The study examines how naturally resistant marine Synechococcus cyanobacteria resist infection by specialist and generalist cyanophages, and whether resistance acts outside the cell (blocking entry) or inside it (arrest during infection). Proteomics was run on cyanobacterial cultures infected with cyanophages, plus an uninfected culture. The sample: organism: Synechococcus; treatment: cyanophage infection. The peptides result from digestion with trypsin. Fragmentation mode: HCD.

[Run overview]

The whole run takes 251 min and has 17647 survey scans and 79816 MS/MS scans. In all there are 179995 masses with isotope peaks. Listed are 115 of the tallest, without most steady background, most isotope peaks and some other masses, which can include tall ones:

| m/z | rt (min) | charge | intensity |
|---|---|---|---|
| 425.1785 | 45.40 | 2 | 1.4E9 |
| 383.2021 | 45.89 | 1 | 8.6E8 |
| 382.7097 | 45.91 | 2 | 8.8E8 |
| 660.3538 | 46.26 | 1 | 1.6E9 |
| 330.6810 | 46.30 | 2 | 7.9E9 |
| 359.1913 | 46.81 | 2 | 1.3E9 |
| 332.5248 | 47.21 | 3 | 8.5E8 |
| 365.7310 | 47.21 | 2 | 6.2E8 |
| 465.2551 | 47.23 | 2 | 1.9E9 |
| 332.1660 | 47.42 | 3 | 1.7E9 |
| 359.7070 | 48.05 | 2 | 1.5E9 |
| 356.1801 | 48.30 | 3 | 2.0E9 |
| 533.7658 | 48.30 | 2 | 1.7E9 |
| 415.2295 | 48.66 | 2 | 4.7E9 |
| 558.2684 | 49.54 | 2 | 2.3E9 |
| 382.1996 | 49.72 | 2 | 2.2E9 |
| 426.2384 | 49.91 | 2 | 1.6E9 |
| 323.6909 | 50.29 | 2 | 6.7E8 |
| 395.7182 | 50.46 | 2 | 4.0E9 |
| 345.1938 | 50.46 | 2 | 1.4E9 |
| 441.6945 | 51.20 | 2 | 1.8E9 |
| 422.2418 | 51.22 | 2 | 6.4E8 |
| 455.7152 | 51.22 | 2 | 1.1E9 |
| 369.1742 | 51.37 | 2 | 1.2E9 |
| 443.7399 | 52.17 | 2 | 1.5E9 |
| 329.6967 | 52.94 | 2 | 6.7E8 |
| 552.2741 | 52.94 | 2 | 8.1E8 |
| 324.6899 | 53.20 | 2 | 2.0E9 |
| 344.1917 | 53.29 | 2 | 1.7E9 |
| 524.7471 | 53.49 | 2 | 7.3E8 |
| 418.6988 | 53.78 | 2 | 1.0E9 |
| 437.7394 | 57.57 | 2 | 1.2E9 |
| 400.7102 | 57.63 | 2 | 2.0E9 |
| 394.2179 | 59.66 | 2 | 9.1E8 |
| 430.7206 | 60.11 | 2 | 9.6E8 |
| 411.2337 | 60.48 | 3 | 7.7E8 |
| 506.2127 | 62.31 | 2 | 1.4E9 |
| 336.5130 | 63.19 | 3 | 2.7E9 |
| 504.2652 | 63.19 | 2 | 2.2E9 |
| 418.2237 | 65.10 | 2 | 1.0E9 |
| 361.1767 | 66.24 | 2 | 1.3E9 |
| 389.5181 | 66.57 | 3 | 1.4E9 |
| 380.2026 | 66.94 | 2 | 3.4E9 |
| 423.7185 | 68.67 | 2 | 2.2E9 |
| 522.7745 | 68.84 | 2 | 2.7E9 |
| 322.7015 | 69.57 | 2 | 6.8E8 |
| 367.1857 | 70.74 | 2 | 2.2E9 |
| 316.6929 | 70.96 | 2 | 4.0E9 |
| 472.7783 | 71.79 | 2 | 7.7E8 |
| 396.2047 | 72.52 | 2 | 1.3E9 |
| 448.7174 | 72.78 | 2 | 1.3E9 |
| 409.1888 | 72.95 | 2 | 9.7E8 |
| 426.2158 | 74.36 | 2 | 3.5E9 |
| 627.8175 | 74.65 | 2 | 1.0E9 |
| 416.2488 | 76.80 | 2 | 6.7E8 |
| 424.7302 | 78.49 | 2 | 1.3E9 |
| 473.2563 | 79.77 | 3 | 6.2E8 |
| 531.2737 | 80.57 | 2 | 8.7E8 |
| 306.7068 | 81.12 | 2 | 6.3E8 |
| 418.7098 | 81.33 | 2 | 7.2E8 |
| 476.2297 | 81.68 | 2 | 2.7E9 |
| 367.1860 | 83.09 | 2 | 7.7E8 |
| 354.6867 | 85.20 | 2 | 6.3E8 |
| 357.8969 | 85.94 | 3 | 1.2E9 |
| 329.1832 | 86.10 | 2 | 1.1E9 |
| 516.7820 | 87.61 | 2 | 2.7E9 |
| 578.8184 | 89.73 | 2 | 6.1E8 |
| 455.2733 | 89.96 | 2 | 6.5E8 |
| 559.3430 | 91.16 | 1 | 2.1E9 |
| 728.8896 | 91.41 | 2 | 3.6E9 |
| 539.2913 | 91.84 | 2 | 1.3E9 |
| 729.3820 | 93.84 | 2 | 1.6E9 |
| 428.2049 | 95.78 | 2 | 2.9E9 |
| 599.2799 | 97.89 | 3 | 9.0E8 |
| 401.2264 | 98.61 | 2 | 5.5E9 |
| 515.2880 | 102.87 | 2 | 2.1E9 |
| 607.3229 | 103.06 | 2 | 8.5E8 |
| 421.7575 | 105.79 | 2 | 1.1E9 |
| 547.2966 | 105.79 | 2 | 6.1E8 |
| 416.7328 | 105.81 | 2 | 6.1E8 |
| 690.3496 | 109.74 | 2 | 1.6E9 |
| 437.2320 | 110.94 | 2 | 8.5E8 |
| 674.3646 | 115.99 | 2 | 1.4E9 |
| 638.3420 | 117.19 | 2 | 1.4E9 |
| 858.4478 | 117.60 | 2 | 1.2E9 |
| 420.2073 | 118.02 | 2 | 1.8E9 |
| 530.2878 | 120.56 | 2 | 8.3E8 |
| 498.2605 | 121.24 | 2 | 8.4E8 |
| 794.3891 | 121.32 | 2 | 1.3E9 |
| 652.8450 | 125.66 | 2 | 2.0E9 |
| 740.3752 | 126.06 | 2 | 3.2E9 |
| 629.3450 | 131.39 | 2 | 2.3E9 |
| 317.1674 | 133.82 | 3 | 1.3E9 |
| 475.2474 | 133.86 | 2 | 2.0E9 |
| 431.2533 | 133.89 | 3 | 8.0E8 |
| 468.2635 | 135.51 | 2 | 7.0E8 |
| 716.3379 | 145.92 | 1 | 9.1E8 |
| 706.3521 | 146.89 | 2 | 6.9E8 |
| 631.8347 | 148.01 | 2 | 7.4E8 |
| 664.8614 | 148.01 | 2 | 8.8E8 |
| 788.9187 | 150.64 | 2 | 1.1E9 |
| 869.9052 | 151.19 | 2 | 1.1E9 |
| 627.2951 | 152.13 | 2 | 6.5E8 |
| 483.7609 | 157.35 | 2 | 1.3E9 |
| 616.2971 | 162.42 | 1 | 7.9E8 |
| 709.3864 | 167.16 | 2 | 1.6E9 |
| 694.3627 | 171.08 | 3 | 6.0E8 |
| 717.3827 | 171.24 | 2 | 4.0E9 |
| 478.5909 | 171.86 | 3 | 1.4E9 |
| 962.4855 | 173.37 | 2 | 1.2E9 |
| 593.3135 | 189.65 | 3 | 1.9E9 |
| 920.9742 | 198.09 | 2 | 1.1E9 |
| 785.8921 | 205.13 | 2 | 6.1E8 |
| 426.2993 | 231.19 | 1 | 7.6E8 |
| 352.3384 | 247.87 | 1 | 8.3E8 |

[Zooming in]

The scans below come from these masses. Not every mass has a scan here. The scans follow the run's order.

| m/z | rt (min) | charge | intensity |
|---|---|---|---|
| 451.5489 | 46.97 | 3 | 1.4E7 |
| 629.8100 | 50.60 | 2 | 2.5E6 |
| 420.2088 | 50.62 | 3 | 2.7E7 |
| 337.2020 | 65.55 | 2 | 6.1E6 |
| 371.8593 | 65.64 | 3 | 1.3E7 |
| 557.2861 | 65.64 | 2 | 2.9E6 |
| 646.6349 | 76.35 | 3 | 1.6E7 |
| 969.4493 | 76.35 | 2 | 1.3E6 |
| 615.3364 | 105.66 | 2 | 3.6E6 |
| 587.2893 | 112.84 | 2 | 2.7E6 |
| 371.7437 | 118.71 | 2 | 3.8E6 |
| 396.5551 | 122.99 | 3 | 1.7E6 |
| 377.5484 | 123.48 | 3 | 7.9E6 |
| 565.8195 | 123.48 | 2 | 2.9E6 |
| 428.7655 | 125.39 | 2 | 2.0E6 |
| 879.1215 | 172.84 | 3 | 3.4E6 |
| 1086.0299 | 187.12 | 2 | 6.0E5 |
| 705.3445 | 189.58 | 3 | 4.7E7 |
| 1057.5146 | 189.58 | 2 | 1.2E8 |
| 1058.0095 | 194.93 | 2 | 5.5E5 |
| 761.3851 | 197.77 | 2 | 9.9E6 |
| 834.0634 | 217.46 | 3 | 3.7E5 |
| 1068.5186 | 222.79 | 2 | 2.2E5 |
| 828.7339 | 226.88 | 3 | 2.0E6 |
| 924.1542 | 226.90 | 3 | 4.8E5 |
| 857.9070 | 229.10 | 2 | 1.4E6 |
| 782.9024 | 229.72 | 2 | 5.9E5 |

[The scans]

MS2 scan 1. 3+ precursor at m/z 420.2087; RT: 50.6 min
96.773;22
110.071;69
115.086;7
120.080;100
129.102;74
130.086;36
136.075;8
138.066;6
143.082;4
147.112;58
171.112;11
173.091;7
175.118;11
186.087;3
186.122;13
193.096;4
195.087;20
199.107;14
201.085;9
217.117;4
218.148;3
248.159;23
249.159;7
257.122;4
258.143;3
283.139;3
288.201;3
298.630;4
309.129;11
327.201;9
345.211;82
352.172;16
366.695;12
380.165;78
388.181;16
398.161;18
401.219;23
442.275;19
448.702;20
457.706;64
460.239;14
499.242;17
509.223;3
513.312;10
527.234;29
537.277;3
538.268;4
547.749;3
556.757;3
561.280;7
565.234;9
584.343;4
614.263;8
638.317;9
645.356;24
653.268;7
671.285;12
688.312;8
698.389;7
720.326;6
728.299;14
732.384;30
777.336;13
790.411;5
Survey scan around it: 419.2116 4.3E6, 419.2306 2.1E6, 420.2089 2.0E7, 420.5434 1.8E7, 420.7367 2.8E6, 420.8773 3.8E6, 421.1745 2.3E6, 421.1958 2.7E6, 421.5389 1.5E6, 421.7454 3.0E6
Fragment annotation: 147.112 -> y1 +K; 248.159 -> y2 +T; 345.211 -> y3 +P; 460.239 -> y4 +D; 645.356 -> y6 +GK; 732.384 -> y7 +S; 366.695 -> y7(2+); 561.280 -> y12(2+); 195.087 -> b2 +HG; 309.129 -> b4 +GG; 380.165 -> b5 +A; 527.234 -> b6 +F; 614.263 -> b7 +S; 671.285 -> b8 +G; 457.706 -> b10(2+) +KD; 556.757 -> b12(2+) +PT; 129.102 -> y1-H2O; 130.086 -> y1-NH3; 327.201 -> y3-H2O; 509.223 -> b6-H2O; 298.630 -> b7-H2O(2+); 448.702 -> b10-H2O(2+); 547.749 -> b12-H2O(2+); 352.172 -> a5; 171.112 -> internal PT-CO; 186.087 -> internal GGA; 186.122 -> internal GK; 199.107 -> internal PT; 388.181 -> internal SGKD; 110.071 -> imm. H; 120.080 -> imm. F
Assignment: HGGGAFSGKDPTK - 99%

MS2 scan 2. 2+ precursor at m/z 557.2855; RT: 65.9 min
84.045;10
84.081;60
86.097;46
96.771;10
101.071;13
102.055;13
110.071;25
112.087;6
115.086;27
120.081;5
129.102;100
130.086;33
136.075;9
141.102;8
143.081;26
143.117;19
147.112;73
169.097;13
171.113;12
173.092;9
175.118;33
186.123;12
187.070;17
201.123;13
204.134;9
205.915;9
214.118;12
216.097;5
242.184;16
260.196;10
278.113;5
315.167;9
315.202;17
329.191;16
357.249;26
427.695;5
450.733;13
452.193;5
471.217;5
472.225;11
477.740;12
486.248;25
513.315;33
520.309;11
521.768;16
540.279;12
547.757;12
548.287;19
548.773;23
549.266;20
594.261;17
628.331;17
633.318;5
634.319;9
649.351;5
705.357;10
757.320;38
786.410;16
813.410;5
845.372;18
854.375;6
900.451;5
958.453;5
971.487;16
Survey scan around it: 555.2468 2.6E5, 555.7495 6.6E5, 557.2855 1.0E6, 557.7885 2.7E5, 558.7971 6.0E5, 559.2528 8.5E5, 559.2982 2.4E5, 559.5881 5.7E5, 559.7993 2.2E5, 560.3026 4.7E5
Fragment annotation: 147.112 -> y1 +K; 260.196 -> y2 +L; 357.249 -> y3 +P; 520.309 -> y4 +Y; 649.351 -> y5 +E; 786.410 -> y6 +H; 900.451 -> y7 +N; 450.733 -> y7(2+); 971.487 -> y8 +A; 486.248 -> y8(2+); 521.768 -> y9(2+) +A; 143.081 -> b2 +AA; 214.118 -> b3 +A; 594.261 -> b6 +NHE; 757.320 -> b7 +Y; 854.375 -> b8 +P; 427.695 -> b8(2+); 129.102 -> y1-H2O; 130.086 -> y1-NH3; 242.184 -> y2-H2O; 477.740 -> y8-NH3(2+); 115.086 -> a2; 186.123 -> a3; 548.287 -> precursor-H2O(2+); 548.773 -> precursor-NH3(2+); 84.045 -> imm. E-H2O; 84.081 -> imm. K-NH3; 86.097 -> imm. L/I; 102.055 -> imm. E; 110.071 -> imm. H; 136.075 -> imm. Y
Assignment: AAANHEYPLK - 99%

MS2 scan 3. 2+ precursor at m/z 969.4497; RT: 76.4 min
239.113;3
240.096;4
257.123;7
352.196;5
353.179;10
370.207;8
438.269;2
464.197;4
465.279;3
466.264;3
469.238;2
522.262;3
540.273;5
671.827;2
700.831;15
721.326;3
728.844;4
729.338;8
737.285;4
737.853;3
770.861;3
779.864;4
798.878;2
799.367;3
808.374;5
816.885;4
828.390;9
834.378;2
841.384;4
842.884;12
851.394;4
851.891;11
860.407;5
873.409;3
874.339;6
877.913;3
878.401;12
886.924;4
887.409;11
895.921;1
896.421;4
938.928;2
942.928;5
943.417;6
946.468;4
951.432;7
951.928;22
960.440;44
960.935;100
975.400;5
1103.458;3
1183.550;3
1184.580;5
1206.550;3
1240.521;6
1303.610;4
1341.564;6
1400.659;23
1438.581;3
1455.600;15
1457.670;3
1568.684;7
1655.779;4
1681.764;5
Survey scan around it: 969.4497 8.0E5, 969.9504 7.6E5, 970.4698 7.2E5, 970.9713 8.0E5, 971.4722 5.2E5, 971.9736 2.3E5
Fragment annotation: 464.197 -> y5; 737.285 -> y8 +GTD; 874.339 -> y9 +H; 975.400 -> y10 +T; 1103.458 -> y11 +Q; 1240.521 -> y12 +H; 1341.564 -> y13 +T; 1455.600 -> y14 +N; 1568.684 -> y15 +I; 1681.764 -> y16 +L; 841.384 -> y16(2+); 257.123 -> b2 +QQ; 370.207 -> b3 +L; 737.853 -> b13(2+); 816.885 -> b15(2+) +TG; 860.407 -> b16(2+) +S; 895.921 -> b17(2+) +A; 1438.581 -> y14-NH3; 896.421 -> y17-H2O(2+); 239.113 -> b2-H2O; 240.096 -> b2-NH3; 352.196 -> b3-H2O; 353.179 -> b3-NH3; 465.279 -> b4-H2O; 466.264 -> b4-NH3; 946.468 -> b8-NH3; 1184.580 -> b10-NH3; 671.827 -> b12-NH3(2+); 1457.670 -> b13-NH3; 728.844 -> b13-H2O(2+); 729.338 -> b13-NH3(2+); 779.864 -> b14-NH3(2+); 808.374 -> b15-NH3(2+); 851.394 -> b16-H2O(2+); 851.891 -> b16-NH3(2+); 886.924 -> b17-H2O(2+); 887.409 -> b17-NH3(2+); 960.440 -> precursor-H2O(2+); 960.935 -> precursor-NH3(2+)
Assignment: QQLINTHQTHGTDTGSAE - 99%

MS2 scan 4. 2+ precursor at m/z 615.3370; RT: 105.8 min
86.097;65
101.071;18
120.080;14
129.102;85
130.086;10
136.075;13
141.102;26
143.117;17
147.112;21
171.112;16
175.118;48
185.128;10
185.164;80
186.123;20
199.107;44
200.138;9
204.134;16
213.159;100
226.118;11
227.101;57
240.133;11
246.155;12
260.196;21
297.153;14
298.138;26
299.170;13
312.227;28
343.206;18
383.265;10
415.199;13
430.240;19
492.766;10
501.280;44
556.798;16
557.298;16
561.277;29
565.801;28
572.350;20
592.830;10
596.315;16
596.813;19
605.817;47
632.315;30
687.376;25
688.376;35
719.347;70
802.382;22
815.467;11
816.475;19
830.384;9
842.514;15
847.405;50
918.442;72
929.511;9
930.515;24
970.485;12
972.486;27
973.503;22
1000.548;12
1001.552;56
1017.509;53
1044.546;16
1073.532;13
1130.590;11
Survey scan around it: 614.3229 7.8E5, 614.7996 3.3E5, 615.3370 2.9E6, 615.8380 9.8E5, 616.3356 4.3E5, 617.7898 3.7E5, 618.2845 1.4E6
Fragment annotation: 175.118 -> y1 +R; 246.155 -> y2 +A; 343.206 -> y3 +P; 430.240 -> y4 +S; 561.277 -> y5 +M; 632.315 -> y6 +A; 719.347 -> y7 +S; 847.405 -> y8 +Q; 918.442 -> y9 +A; 1017.509 -> y10 +V; 213.159 -> b2 +LV; 312.227 -> b3 +V; 383.265 -> b4 +A; 830.384 -> y8-NH3; 415.199 -> y8-H2O(2+); 185.164 -> a2; 143.117 -> internal VA-CO; 171.112 -> internal VA; 299.170 -> internal VAQ; 86.097 -> imm. L/I; 101.071 -> imm. Q
Assignment: LVVAQSAMSPAR - 99%

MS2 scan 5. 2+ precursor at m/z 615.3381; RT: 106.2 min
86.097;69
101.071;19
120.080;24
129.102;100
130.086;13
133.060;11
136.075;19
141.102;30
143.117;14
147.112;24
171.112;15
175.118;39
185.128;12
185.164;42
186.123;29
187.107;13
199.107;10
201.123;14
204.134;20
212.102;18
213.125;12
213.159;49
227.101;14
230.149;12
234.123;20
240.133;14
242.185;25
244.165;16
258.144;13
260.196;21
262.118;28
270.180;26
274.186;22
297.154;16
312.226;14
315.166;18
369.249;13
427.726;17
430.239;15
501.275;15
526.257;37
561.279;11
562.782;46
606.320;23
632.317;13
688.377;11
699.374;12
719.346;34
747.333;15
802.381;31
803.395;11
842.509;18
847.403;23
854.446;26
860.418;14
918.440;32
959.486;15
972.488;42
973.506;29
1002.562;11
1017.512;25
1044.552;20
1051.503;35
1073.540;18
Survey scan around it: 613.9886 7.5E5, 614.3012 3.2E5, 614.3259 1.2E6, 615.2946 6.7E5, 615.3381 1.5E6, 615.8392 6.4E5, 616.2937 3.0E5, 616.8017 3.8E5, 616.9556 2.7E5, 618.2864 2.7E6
Same precursor as scan 4 and at about the same time. Recurring here: that scan's y1, y4, y5, y6, y7, y8, y9 and y10.
Fragment annotation: 175.118 -> y1 +R; 430.239 -> y4 +SPA; 561.279 -> y5 +M; 632.317 -> y6 +A; 719.346 -> y7 +S; 847.403 -> y8 +Q; 918.440 -> y9 +A; 1017.512 -> y10 +V; 213.159 -> b2 +LV; 312.226 -> b3 +V; 185.164 -> a2; 270.180 -> internal VVA; 86.097 -> imm. L/I; 101.071 -> imm. Q
Assignment: LVVAQSAMSPAR - 99%

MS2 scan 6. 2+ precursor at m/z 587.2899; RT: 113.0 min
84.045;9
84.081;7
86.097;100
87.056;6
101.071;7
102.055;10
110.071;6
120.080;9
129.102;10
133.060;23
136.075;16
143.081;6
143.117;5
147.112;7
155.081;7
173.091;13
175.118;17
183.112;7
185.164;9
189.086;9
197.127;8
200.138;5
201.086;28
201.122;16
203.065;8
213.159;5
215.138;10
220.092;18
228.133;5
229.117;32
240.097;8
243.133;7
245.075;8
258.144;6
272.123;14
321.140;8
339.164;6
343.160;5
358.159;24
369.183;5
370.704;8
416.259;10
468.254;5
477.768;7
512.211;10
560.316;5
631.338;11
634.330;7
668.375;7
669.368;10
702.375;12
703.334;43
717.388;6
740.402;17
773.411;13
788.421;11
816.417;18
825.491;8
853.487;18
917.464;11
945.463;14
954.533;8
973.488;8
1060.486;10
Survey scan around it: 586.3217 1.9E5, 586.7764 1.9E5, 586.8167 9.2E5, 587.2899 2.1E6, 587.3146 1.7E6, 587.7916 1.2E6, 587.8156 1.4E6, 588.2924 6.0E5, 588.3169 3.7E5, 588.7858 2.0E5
Fragment annotation: 175.118 -> y1 +R; 416.259 -> y3 +LQ; 703.334 -> y6 +DGD; 816.417 -> y7 +I; 945.463 -> y8 +E; 1060.486 -> y9 +D; 229.117 -> b2 +LD; 358.159 -> b3 +E; 201.122 -> a2; 84.045 -> imm. E-H2O; 86.097 -> imm. L/I; 101.071 -> imm. Q; 102.055 -> imm. E
Assignment: LDEIDGDLQR - 99%

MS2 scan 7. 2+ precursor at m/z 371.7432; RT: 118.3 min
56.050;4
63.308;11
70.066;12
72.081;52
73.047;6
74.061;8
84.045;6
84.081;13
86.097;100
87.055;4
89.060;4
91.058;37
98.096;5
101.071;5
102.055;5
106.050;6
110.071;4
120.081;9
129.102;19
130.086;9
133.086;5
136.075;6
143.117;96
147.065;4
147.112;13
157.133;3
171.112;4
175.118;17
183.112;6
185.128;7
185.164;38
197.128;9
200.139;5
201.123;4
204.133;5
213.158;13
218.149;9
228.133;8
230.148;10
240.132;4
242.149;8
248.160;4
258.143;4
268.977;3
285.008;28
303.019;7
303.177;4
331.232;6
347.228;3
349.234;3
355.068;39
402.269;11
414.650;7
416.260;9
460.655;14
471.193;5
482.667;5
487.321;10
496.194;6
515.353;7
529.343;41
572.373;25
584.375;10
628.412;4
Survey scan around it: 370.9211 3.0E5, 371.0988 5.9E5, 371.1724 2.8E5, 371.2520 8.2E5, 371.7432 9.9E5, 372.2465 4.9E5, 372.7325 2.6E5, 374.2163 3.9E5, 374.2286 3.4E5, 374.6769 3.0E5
Fragment annotation: 147.112 -> y1 +K; 331.232 -> y3 +AI; 242.149 -> b2 +QL; 129.102 -> y1-H2O; 130.086 -> y1-NH3; 101.071 -> a1; 72.081 -> imm. V; 84.045 -> imm. Q-NH3; 84.081 -> imm. K-NH3; 86.097 -> imm. L/I
Assignment: QLAVAIK - 70%; or QLAVIAK - 5%

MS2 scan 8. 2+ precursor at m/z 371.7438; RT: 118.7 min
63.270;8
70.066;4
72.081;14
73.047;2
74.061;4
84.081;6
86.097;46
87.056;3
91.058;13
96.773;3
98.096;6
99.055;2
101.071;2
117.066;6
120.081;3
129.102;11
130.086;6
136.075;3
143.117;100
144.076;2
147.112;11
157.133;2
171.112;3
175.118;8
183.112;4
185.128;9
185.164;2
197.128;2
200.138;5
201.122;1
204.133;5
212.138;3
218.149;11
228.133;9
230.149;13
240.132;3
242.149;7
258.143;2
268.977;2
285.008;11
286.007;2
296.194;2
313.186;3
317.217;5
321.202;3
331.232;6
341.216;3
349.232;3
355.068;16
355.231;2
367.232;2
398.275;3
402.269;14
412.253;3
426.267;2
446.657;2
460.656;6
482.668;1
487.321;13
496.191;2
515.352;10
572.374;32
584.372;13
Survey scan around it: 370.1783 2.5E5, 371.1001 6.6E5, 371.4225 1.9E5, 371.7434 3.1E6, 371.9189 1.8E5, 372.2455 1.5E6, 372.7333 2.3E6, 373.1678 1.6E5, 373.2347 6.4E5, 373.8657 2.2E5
Fragment annotation: 147.112 -> y1 +K; 331.232 -> y3 +AI; 242.149 -> b2 +QL; 313.186 -> b3 +A; 412.253 -> b4 +V; 129.102 -> y1-H2O; 130.086 -> y1-NH3; 101.071 -> a1; 72.081 -> imm. V; 84.081 -> imm. K-NH3; 86.097 -> imm. L/I
Assignment: QLAVAIK - 55%; or QLAVIAK - 15%

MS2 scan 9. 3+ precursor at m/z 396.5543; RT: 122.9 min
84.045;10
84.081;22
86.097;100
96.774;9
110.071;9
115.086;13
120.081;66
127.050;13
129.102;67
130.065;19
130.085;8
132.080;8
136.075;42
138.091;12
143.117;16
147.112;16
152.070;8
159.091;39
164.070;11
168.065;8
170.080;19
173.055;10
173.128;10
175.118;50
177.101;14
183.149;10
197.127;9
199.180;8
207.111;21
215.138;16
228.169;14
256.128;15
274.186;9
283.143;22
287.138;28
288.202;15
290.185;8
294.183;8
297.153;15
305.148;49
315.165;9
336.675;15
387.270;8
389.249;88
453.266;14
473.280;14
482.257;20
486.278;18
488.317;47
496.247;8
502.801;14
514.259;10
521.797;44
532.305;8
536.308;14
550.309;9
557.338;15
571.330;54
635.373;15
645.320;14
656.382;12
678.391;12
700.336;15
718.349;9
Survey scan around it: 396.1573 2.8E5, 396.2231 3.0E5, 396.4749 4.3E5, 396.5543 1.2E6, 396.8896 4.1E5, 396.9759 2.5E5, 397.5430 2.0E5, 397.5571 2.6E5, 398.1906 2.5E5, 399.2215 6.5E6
Fragment annotation: 175.118 -> y1 +R; 288.202 -> y2 +L; 389.249 -> y3 +T; 488.317 -> y4 +V; 514.259 -> b5; 700.336 -> b6 +W; 656.382 -> y5-H2O; 256.128 -> b2-NH3; 496.247 -> b5-H2O; 86.097 -> imm. L/I; 159.091 -> imm. W
Assignment: SK(+57.02)GPSWVTLR - 35%; or (+57.02)-SKGPSWVTLR - 35%

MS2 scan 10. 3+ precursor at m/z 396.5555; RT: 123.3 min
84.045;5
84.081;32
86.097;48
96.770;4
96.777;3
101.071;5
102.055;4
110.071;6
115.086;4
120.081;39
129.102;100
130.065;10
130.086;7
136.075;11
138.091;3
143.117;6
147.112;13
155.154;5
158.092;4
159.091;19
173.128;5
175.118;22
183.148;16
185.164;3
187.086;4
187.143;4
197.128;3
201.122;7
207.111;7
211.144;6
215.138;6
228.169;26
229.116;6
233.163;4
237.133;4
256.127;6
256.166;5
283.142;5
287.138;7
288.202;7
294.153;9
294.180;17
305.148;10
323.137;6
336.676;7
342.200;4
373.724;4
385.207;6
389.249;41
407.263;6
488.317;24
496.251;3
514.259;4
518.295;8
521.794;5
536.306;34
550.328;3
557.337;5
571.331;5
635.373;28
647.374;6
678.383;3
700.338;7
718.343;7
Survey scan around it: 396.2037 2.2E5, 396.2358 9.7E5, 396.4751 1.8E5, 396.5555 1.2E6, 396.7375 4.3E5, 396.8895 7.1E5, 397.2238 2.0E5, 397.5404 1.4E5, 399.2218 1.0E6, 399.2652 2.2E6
Fragment annotation: 175.118 -> y1 +R; 288.202 -> y2 +L; 389.249 -> y3 +T; 488.317 -> y4 +V; 514.259 -> b5; 700.338 -> b6 +W; 158.092 -> y1-NH3; 256.127 -> b2-NH3; 496.251 -> b5-H2O; 86.097 -> imm. L/I; 159.091 -> imm. W
Assignment: SK(+57.02)GPSWVTLR - 45%; or (+57.02)-SKGPSWVTLR - 30%

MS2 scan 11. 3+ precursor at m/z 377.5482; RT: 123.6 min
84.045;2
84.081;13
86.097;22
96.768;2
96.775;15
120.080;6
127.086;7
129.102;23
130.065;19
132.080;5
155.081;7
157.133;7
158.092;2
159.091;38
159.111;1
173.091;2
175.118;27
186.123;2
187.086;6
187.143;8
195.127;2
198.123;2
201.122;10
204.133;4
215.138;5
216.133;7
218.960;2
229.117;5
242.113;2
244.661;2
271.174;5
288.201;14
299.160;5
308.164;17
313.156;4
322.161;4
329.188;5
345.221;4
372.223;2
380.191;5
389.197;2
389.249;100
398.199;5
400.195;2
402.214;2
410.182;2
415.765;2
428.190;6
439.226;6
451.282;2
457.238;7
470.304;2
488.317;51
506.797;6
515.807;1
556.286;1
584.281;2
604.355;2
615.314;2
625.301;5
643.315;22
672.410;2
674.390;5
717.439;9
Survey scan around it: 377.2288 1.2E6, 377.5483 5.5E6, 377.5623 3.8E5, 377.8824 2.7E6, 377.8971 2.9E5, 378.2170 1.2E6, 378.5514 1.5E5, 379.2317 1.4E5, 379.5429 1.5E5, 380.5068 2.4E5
Fragment annotation: 175.118 -> y1 +R; 288.201 -> y2 +L; 389.249 -> y3 +T; 195.127 -> y3(2+); 488.317 -> y4 +V; 244.661 -> y4(2+); 674.390 -> y5 +W; 216.133 -> b2 +SK; 457.238 -> b5 +GPS; 643.315 -> b6 +W; 322.161 -> b6(2+); 158.092 -> y1-NH3; 271.174 -> y2-NH3; 372.223 -> y3-NH3; 186.123 -> y3-H2O(2+); 470.304 -> y4-H2O; 329.188 -> y5-NH3(2+); 198.123 -> b2-H2O; 439.226 -> b5-H2O; 625.301 -> b6-H2O; 313.156 -> b6-H2O(2+); 127.086 -> internal GP-CO; 155.081 -> internal GP; 187.143 -> internal TL-CO; 201.122 -> internal VT; 215.138 -> internal TL; 242.113 -> internal GPS; 428.190 -> internal GPSW; 84.081 -> imm. K-NH3; 86.097 -> imm. L/I; 159.091 -> imm. W
Assignment: SKGPSWVTLR - 98%

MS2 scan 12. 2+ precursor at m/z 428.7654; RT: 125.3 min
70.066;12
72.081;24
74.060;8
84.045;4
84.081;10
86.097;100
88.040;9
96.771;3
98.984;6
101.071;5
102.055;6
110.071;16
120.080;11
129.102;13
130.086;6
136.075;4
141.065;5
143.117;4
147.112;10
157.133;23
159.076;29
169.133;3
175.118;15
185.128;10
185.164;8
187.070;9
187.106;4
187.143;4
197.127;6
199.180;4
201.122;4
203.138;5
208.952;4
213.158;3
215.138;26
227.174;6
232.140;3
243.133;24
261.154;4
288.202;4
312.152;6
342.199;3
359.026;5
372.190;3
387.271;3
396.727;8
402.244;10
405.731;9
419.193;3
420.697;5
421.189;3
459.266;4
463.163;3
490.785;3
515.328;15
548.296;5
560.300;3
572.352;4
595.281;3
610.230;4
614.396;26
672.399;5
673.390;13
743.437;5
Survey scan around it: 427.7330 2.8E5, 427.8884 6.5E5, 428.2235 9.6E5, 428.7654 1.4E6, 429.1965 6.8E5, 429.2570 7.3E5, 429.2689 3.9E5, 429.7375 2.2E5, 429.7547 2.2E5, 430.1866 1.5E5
Fragment annotation: 175.118 -> y1 +R; 402.244 -> y3 +LN; 515.328 -> y4 +L; 614.396 -> y5 +V; 743.437 -> y6 +E; 243.133 -> b2 +LE; 342.199 -> b3 +V; 215.138 -> a2; 185.164 -> internal VL-CO; 199.180 -> internal LL-CO; 213.158 -> internal VL; 227.174 -> internal LL; 72.081 -> imm. V; 84.045 -> imm. E-H2O; 86.097 -> imm. L/I; 102.055 -> imm. E
Assignment: LEVLLNR - 99%

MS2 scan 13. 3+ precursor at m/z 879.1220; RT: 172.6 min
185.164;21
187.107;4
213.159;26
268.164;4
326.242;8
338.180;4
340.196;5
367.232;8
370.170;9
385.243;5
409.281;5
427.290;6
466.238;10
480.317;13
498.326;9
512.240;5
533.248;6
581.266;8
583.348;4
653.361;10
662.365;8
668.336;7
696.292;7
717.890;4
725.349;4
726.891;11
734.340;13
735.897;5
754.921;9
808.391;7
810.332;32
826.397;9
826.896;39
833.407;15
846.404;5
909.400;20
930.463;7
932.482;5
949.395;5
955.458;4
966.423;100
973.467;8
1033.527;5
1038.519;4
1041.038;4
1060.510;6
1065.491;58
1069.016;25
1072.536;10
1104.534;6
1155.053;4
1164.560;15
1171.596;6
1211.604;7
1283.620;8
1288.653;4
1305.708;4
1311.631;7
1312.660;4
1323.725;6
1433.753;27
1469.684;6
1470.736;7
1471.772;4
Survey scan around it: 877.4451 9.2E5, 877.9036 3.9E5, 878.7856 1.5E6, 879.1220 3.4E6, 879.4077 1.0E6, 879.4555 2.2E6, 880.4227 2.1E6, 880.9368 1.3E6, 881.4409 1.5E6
Fragment annotation: 338.180 -> y2 +YR; 466.238 -> y3 +Q; 581.266 -> y4 +D; 696.292 -> y5 +D; 810.332 -> y6 +N; 909.400 -> y7 +V; 966.423 -> y8 +G; 1065.491 -> y9 +V; 533.248 -> y9(2+); 1164.560 -> y10 +V; 1311.631 -> y11 +F; 1469.684 -> y13 +GT; 808.391 -> y23(3+); 213.159 -> b2 +VI; 326.242 -> b3 +L; 427.290 -> b4 +T; 498.326 -> b5 +A; 1471.772 -> b15; 949.395 -> y8-NH3; 1060.510 -> y20-H2O(2+); 409.281 -> b4-H2O; 480.317 -> b5-H2O; 185.164 -> a2
Assignment: VILTAPGK(+58.01)GDGVGTFVVGVNDDQYR - 35%

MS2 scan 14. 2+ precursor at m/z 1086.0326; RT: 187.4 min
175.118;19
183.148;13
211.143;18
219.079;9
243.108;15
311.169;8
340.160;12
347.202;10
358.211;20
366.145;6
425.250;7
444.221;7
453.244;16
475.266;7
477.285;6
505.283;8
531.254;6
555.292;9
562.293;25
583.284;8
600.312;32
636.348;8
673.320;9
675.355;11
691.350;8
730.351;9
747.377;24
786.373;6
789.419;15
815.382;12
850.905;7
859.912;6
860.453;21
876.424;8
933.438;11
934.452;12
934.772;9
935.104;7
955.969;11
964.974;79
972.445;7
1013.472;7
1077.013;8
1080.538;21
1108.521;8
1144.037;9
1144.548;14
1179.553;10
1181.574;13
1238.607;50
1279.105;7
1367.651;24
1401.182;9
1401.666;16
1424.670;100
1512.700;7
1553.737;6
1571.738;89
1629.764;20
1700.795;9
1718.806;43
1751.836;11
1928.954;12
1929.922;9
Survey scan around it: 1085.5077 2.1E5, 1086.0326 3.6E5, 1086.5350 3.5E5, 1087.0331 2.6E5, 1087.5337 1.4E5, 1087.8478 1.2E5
Fragment annotation: none
Assignment: unassigned

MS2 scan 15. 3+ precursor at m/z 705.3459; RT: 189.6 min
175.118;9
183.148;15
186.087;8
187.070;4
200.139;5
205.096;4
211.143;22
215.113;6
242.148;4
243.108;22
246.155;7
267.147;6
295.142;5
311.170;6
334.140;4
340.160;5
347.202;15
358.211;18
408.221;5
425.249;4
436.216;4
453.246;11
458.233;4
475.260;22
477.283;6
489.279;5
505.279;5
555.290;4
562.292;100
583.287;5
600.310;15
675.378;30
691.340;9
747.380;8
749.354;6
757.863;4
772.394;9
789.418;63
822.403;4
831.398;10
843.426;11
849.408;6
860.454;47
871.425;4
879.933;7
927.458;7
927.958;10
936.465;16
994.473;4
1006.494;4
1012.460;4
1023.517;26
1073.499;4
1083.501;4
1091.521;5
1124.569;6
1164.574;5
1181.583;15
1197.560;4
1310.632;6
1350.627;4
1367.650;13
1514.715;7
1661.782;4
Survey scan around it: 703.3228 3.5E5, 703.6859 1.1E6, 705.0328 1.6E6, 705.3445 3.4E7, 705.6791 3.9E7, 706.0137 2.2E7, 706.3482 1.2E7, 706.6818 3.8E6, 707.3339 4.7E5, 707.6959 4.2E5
Fragment annotation: 175.118 -> y1 +R; 246.155 -> y2 +A; 347.202 -> y3 +T; 475.260 -> y4 +Q; 562.292 -> y5 +S; 675.378 -> y6 +L; 789.418 -> y7 +N; 860.454 -> y8 +A; 1023.517 -> y9 +Y; 1124.569 -> y10 +T; 1181.583 -> y11 +G; 1310.632 -> y12 +E; 1367.650 -> y13 +G; 1514.715 -> y14 +F; 757.863 -> y14(2+); 1661.782 -> y15 +F; 831.398 -> y15(2+); 936.465 -> y17(2+) +PL; 243.108 -> b3 +GGQ; 340.160 -> b4 +P; 453.246 -> b5 +L; 600.310 -> b6 +F; 747.380 -> b7 +F; 1091.521 -> b11; 458.233 -> y4-NH3; 772.394 -> y7-NH3; 843.426 -> y8-NH3; 1006.494 -> y9-NH3; 1350.627 -> y13-NH3; 749.354 -> y14-NH3(2+); 927.458 -> y17-H2O(2+); 927.958 -> y17-NH3(2+); 436.216 -> b5-NH3; 583.287 -> b6-NH3; 1073.499 -> b11-H2O; 215.113 -> a3; 425.249 -> a5; 183.148 -> internal PL-CO; 186.087 -> internal GQ; 187.070 -> internal GE; 205.096 -> internal FG; 211.143 -> internal PL; 267.147 -> internal FF-CO; 295.142 -> internal FF; 334.140 -> internal FGE; 358.211 -> internal PLF; 505.279 -> internal PLFF; 691.340 -> internal PLFFGE
Assignment: GGQPLFFGEGTYANLSQTAR - 99%

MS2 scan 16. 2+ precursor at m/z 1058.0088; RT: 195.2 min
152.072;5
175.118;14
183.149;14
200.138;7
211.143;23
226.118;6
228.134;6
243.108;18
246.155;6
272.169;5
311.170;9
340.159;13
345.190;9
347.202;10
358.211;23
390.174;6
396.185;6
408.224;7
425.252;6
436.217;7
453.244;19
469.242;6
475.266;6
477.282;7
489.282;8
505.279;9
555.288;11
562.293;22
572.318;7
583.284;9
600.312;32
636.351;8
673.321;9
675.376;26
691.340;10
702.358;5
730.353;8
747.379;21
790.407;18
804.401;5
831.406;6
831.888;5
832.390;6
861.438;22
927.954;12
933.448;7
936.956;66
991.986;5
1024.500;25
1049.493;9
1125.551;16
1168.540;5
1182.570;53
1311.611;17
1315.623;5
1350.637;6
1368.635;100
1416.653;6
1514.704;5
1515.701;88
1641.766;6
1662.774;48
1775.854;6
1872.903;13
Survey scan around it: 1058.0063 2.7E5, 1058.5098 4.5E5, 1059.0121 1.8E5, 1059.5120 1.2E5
Against scan 15, this peptide measures about 0.99 Da heavier. Shared peaks include that scan's b6, b7, y1, y2, y3, y4, y5 and y6. Shifted by that mass: that scan's y7 to 790.407, y8 to 861.438, y9 to 1024.500, y10 to 1125.551, y11 to 1182.570.
Fragment annotation: 175.118 -> y1 +R; 246.155 -> y2 +A; 347.202 -> y3 +T; 475.266 -> y4 +Q; 562.293 -> y5 +S; 675.376 -> y6 +L; 790.407 -> y7 +N(+0.98); 861.438 -> y8 +A; 1024.500 -> y9 +Y; 1125.551 -> y10 +T; 1182.570 -> y11 +G; 1311.611 -> y12 +E; 1368.635 -> y13 +G; 1515.701 -> y14 +F; 1662.774 -> y15 +F; 831.888 -> y15(2+); 1775.854 -> y16 +L; 1872.903 -> y17 +P; 936.956 -> y17(2+); 243.108 -> b3 +GGQ; 340.159 -> b4 +P; 453.244 -> b5 +L; 600.312 -> b6 +F; 747.379 -> b7 +F; 804.401 -> b8 +G; 933.448 -> b9 +E; 927.954 -> y17-H2O(2+); 991.986 -> y18-H2O(2+); 436.217 -> b5-NH3; 583.284 -> b6-NH3; 730.353 -> b7-NH3; 425.252 -> a5; 572.318 -> a6; 1049.493 -> precursor-NH3(2+); 183.149 -> internal PL-CO; 211.143 -> internal PL; 226.118 -> internal QP; 358.211 -> internal PLF; 408.224 -> internal LFF; 505.279 -> internal PLFF; 691.340 -> internal PLFFGE; 832.390 -> y15(2+) isotope
Assignment: GGQPLFFGEGTYAN(+0.98)LSQTAR - 99%

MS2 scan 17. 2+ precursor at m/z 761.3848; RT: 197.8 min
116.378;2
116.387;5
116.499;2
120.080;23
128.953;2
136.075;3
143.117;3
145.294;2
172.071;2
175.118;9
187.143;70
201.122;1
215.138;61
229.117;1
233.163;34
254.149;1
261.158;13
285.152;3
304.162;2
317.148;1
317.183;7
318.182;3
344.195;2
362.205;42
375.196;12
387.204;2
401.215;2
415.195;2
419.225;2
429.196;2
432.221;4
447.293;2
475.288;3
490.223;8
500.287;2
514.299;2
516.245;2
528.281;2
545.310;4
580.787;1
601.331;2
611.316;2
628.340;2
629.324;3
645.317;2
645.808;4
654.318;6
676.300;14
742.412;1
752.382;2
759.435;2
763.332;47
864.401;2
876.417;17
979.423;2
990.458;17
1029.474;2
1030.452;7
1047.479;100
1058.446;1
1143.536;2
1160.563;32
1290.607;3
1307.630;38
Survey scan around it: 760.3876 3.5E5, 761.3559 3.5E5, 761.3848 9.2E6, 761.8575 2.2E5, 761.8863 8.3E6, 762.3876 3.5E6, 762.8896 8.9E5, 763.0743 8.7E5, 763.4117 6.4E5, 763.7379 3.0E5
Fragment annotation: 175.118 -> y1 +R; 304.162 -> y2 +E; 375.196 -> y3 +A; 490.223 -> y4 +D; 676.300 -> y5 +W; 763.332 -> y6 +S; 876.417 -> y7 +L; 990.458 -> y8 +N; 1047.479 -> y9 +G; 1160.563 -> y10 +I; 580.787 -> y10(2+); 1307.630 -> y11 +F; 654.318 -> y11(2+); 215.138 -> b2 +TI; 362.205 -> b3 +F; 475.288 -> b4 +I; 759.435 -> b7 +GNL; 1029.474 -> y9-H2O; 1030.452 -> y9-NH3; 1143.536 -> y10-NH3; 1290.607 -> y11-NH3; 645.317 -> y11-H2O(2+); 645.808 -> y11-NH3(2+); 344.195 -> b3-H2O; 514.299 -> b5-H2O; 628.340 -> b6-H2O; 629.324 -> b6-NH3; 742.412 -> b7-NH3; 187.143 -> a2; 447.293 -> a4; 752.382 -> precursor-H2O(2+); 172.071 -> internal GN; 201.122 -> internal LS; 233.163 -> internal IF-CO; 261.158 -> internal IF; 285.152 -> internal IGN; 318.182 -> internal FIG; 387.204 -> internal LSW; 432.221 -> internal FIGN; 120.080 -> imm. F
Assignment: TIFIGNLSWDAER - 99%

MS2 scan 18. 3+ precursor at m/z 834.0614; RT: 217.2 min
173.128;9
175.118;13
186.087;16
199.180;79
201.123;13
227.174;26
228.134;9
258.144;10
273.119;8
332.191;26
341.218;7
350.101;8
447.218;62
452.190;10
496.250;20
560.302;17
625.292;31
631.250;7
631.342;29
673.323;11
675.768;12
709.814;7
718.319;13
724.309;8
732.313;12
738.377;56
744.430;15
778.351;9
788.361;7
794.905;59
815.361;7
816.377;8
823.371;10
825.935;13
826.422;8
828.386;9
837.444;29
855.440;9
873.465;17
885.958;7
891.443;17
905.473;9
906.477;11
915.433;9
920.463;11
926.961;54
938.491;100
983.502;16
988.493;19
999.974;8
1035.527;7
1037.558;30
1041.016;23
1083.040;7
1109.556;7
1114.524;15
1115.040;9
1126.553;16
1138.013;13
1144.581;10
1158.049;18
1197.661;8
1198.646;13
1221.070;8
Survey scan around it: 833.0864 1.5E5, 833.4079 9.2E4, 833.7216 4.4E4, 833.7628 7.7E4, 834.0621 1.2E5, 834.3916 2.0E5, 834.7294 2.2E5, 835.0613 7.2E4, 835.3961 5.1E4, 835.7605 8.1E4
Fragment annotation: 175.118 -> y1 +R; 496.250 -> y4 +SAY; 625.292 -> y5 +E; 738.377 -> y6 +I; 837.444 -> y7 +V; 938.491 -> y8 +T; 1037.558 -> y9 +V; 891.443 -> y15(2+); 926.961 -> y16(2+) +A; 983.502 -> y17(2+) +I; 1041.016 -> y18(2+) +D; 1114.524 -> y19(2+) +M(+15.99); 1158.049 -> y20(2+) +S; 186.087 -> b2 +AN; 273.119 -> b3 +S; 675.768 -> b12(2+); 732.313 -> b13(2+) +L; 823.371 -> b15-H2O(2+); 828.386 -> precursor-NH3(3+); 173.128 -> internal VT-CO; 201.123 -> internal VT; 228.134 -> internal NL; 350.101 -> internal SM(+15.99)D
Assignment: ANSM(+15.99)DIAMDRDNLVTVIESAYR - 99%

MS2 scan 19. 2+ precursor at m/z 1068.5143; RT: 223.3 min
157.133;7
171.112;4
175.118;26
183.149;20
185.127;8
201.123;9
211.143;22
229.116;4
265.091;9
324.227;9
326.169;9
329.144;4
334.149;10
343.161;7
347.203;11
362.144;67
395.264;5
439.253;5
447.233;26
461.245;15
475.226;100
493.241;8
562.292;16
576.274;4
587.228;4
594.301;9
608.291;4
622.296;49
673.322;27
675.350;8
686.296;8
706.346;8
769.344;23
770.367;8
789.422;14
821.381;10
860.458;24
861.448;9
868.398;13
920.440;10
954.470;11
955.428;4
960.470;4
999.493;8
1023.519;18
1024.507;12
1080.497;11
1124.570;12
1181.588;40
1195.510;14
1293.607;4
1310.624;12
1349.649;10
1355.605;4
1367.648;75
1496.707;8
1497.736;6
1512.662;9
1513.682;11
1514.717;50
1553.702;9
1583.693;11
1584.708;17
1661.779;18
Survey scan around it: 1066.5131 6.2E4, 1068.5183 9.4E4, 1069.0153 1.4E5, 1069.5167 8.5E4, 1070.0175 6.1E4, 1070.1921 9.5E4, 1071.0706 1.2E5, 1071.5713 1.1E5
Fragment annotation: none
Assignment: unassigned

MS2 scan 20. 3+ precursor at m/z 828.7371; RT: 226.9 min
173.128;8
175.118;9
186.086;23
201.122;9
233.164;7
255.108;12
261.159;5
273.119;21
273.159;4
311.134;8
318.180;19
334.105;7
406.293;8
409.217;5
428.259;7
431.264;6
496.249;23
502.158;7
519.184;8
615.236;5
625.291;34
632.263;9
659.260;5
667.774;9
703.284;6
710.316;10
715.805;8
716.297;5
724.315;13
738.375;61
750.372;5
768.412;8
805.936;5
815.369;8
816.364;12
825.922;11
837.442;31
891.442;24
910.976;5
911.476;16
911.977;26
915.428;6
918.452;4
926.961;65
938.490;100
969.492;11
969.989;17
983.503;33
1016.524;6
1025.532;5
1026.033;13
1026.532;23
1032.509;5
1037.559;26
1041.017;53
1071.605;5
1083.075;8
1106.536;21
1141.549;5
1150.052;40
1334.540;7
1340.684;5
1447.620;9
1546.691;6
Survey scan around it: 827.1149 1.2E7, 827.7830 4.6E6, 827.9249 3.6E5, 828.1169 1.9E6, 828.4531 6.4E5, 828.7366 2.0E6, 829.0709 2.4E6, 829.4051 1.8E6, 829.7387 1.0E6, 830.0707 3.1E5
Compared with scan 18, the neutral mass is about 15.97 Da lighter. Recurring here: that scan's y6, y7, y8, y9, y15(2+), y16(2+), y17(2+) and y18(2+). Moved by the same mass, divided by the ion's charge: that scan's b12(2+) to 667.774, b13(2+) to 724.315, y19(2+) to 1106.536, y20(2+) to 1150.052.
Fragment annotation: 175.118 -> y1 +R; 409.217 -> y3 +AY; 496.249 -> y4 +S; 625.291 -> y5 +E; 738.375 -> y6 +I; 837.442 -> y7 +V; 938.490 -> y8 +T; 1037.559 -> y9 +V; 768.412 -> y13(2+); 825.922 -> y14(2+) +D; 891.442 -> y15(2+) +M; 926.961 -> y16(2+) +A; 983.503 -> y17(2+) +I; 1041.017 -> y18(2+) +D; 1106.536 -> y19(2+) +M; 1150.052 -> y20(2+) +S; 186.086 -> b2 +AN; 273.119 -> b3 +S; 519.184 -> b5 +MD; 632.263 -> b6 +I; 1334.540 -> b12; 667.774 -> b12(2+); 1447.620 -> b13 +L; 724.315 -> b13(2+); 1546.691 -> b14 +V; 918.452 -> y16-NH3(2+); 1032.509 -> y18-NH3(2+); 255.108 -> b3-H2O; 502.158 -> b5-NH3; 615.236 -> b6-NH3; 659.260 -> b12-NH3(2+); 715.805 -> b13-NH3(2+); 815.369 -> b15-H2O(2+); 173.128 -> internal VT-CO; 201.122 -> internal VT; 334.105 -> internal SMD
Assignment: ANSMDIAMDRDNLVTVIESAYR - 90%

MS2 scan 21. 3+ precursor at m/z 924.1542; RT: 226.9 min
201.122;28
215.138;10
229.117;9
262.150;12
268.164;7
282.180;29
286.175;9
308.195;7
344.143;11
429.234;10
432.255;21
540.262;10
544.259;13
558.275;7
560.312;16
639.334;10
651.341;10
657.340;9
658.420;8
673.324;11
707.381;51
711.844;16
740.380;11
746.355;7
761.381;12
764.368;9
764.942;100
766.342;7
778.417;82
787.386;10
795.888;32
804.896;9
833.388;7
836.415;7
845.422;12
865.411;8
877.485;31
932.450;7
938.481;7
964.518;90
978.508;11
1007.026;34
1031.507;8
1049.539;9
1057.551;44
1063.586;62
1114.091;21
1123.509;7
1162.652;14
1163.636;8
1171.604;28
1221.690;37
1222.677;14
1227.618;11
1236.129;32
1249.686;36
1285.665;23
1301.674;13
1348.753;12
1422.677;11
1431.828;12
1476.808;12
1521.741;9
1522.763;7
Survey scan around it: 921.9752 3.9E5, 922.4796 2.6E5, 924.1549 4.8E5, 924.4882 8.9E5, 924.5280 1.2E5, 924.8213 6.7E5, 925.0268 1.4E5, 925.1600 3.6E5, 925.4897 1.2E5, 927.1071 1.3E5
Fragment annotation: 262.150 -> y2 +SR; 432.255 -> y4 +GL; 560.312 -> y5 +Q; 707.381 -> y6 +F; 778.417 -> y7 +A; 877.485 -> y8 +V; 964.518 -> y9 +S; 1063.586 -> y10 +V; 1162.652 -> y11 +V; 1249.686 -> y12 +S; 1348.753 -> y13 +V; 1476.808 -> y14 +Q; 978.508 -> y19(2+); 1007.026 -> y20(2+) +G; 1057.551 -> y21(2+) +T; 1114.091 -> y22(2+) +L; 1171.604 -> y23(2+) +D; 1236.129 -> y24(2+) +E; 1285.665 -> y25(2+) +V; 201.122 -> b2 +VT; 429.234 -> b4 +VE; 544.259 -> b5 +D; 657.340 -> b6 +L; 1422.677 -> b14; 711.844 -> b14(2+); 1521.741 -> b15 +V; 761.381 -> b15(2+); 804.896 -> b16(2+) +S; 1227.618 -> y24-NH3(2+); 282.180 -> b3-H2O; 639.334 -> b6-H2O; 740.380 -> b7-H2O; 795.888 -> b16-H2O(2+); 845.422 -> b17-H2O(2+); 215.138 -> internal LT; 229.117 -> internal VE; 268.164 -> internal VSV-H2O; 286.175 -> internal VSV; 344.143 -> internal VED
Assignment: VTVEDLTGGGDHLQVSVVSVAFQGLSR - 99%

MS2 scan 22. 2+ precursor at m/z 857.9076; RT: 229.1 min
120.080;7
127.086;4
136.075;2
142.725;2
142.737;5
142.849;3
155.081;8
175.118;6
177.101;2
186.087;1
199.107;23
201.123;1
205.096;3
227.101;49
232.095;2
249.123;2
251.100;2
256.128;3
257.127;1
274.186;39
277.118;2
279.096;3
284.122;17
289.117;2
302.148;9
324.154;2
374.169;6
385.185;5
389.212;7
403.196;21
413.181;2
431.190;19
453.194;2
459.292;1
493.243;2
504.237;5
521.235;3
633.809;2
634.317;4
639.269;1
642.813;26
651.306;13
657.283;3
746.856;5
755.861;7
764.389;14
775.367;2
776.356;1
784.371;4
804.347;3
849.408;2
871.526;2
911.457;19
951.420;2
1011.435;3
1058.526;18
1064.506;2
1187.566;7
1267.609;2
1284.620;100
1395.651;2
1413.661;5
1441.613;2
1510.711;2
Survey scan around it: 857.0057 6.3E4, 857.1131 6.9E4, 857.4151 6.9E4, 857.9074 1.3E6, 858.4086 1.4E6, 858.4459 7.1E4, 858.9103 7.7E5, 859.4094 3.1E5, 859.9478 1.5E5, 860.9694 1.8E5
Fragment annotation: 175.118 -> y1 +R; 274.186 -> y2 +V; 389.212 -> y3 +D; 504.237 -> y4 +D; 651.306 -> y5 +F; 764.389 -> y6 +L; 911.457 -> y7 +F; 1058.526 -> y8 +F; 1187.566 -> y9 +E; 1284.620 -> y10 +P; 642.813 -> y10(2+); 1413.661 -> y11 +E; 1510.711 -> y12 +P; 755.861 -> y12(2+); 784.371 -> y13(2+) +G; 205.096 -> b2 +FG; 302.148 -> b3 +P; 431.190 -> b4 +E; 657.283 -> b6 +PE; 804.347 -> b7 +F; 951.420 -> b8 +F; 1064.506 -> b9 +L; 1441.613 -> b12 +FDD; 633.809 -> y10-H2O(2+); 1395.651 -> y11-H2O; 746.856 -> y12-H2O(2+); 775.367 -> y13-H2O(2+); 413.181 -> b4-H2O; 639.269 -> b6-H2O; 177.101 -> a2; 403.196 -> a4; 776.356 -> a7; 127.086 -> internal GP-CO; 155.081 -> internal GP; 199.107 -> internal PE-CO; 227.101 -> internal PE; 249.123 -> internal EF-CO; 277.118 -> internal EF; 284.122 -> internal GPE; 324.154 -> internal PEP; 374.169 -> internal PEF; 453.194 -> internal PEPE; 521.235 -> internal PEFF; 634.317 -> internal PEFFL; 120.080 -> imm. F
Assignment: FGPEPEFFLFDDVR - 99%

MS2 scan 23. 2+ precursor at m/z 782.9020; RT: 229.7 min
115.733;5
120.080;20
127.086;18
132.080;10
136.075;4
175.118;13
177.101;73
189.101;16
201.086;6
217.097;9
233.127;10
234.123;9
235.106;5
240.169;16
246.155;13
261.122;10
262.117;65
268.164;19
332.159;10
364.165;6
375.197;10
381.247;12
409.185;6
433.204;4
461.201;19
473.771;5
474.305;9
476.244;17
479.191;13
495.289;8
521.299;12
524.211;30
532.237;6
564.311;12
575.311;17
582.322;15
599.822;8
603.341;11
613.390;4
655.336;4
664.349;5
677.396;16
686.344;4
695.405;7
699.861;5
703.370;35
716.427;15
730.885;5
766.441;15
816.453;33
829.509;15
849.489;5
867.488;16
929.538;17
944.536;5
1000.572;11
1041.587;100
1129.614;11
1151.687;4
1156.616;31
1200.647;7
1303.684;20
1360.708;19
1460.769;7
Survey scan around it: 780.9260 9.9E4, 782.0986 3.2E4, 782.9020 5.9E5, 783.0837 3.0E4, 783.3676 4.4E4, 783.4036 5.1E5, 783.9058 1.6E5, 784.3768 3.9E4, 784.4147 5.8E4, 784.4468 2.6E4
Fragment annotation: 175.118 -> y1 +R; 474.305 -> y4 +SVL; 603.341 -> y5 +E; 716.427 -> y6 +L; 829.509 -> y7 +L; 944.536 -> y8 +D; 1041.587 -> y9 +P; 521.299 -> y9(2+); 1156.616 -> y10 +D; 1303.684 -> y11 +F; 1360.708 -> y12 +G; 262.117 -> b2 +(+57.02)-FG; 409.185 -> b3 +F; 524.211 -> b4 +D; 177.101 -> a1; 234.123 -> a2; 120.080 -> imm. F
Assignment: (+57.02)-FGFDPDLLESVLR - 85%

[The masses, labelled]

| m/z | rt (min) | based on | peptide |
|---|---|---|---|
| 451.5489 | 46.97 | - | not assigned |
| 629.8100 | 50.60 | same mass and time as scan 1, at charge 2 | HGGGAFSGKDPTK |
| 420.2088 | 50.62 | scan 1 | HGGGAFSGKDPTK |
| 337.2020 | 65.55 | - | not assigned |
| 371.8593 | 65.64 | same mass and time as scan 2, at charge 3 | AAANHEYPLK |
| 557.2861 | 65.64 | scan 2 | AAANHEYPLK |
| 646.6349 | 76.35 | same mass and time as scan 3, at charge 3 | QQLINTHQTHGTDTGSAE |
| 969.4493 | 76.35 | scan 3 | QQLINTHQTHGTDTGSAE |
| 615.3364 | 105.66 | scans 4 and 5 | LVVAQSAMSPAR |
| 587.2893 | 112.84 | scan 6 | LDEIDGDLQR |
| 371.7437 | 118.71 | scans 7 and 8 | QLAVAIK (uncertain) |
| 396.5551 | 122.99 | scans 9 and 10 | SK(+57.02)GPSWVTLR (only a guess) |
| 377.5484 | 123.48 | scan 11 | SKGPSWVTLR |
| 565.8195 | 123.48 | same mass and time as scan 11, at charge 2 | SKGPSWVTLR |
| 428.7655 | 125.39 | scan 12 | LEVLLNR |
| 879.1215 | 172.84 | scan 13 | VILTAPGK(+58.01)GDGVGTFVVGVNDDQYR (only a guess) |
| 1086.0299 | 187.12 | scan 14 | not assigned |
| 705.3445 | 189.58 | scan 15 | GGQPLFFGEGTYANLSQTAR |
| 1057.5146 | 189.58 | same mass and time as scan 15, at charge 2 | GGQPLFFGEGTYANLSQTAR |
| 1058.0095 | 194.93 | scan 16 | GGQPLFFGEGTYAN(+0.98)LSQTAR |
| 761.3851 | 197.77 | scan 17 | TIFIGNLSWDAER |
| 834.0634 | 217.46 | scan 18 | ANSM(+15.99)DIAMDRDNLVTVIESAYR |
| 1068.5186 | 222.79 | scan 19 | not assigned |
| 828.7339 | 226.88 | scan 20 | ANSMDIAMDRDNLVTVIESAYR |
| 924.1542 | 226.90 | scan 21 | VTVEDLTGGGDHLQVSVVSVAFQGLSR |
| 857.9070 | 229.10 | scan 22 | FGPEPEFFLFDDVR |
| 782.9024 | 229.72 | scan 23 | (+57.02)-FGFDPDLLESVLR |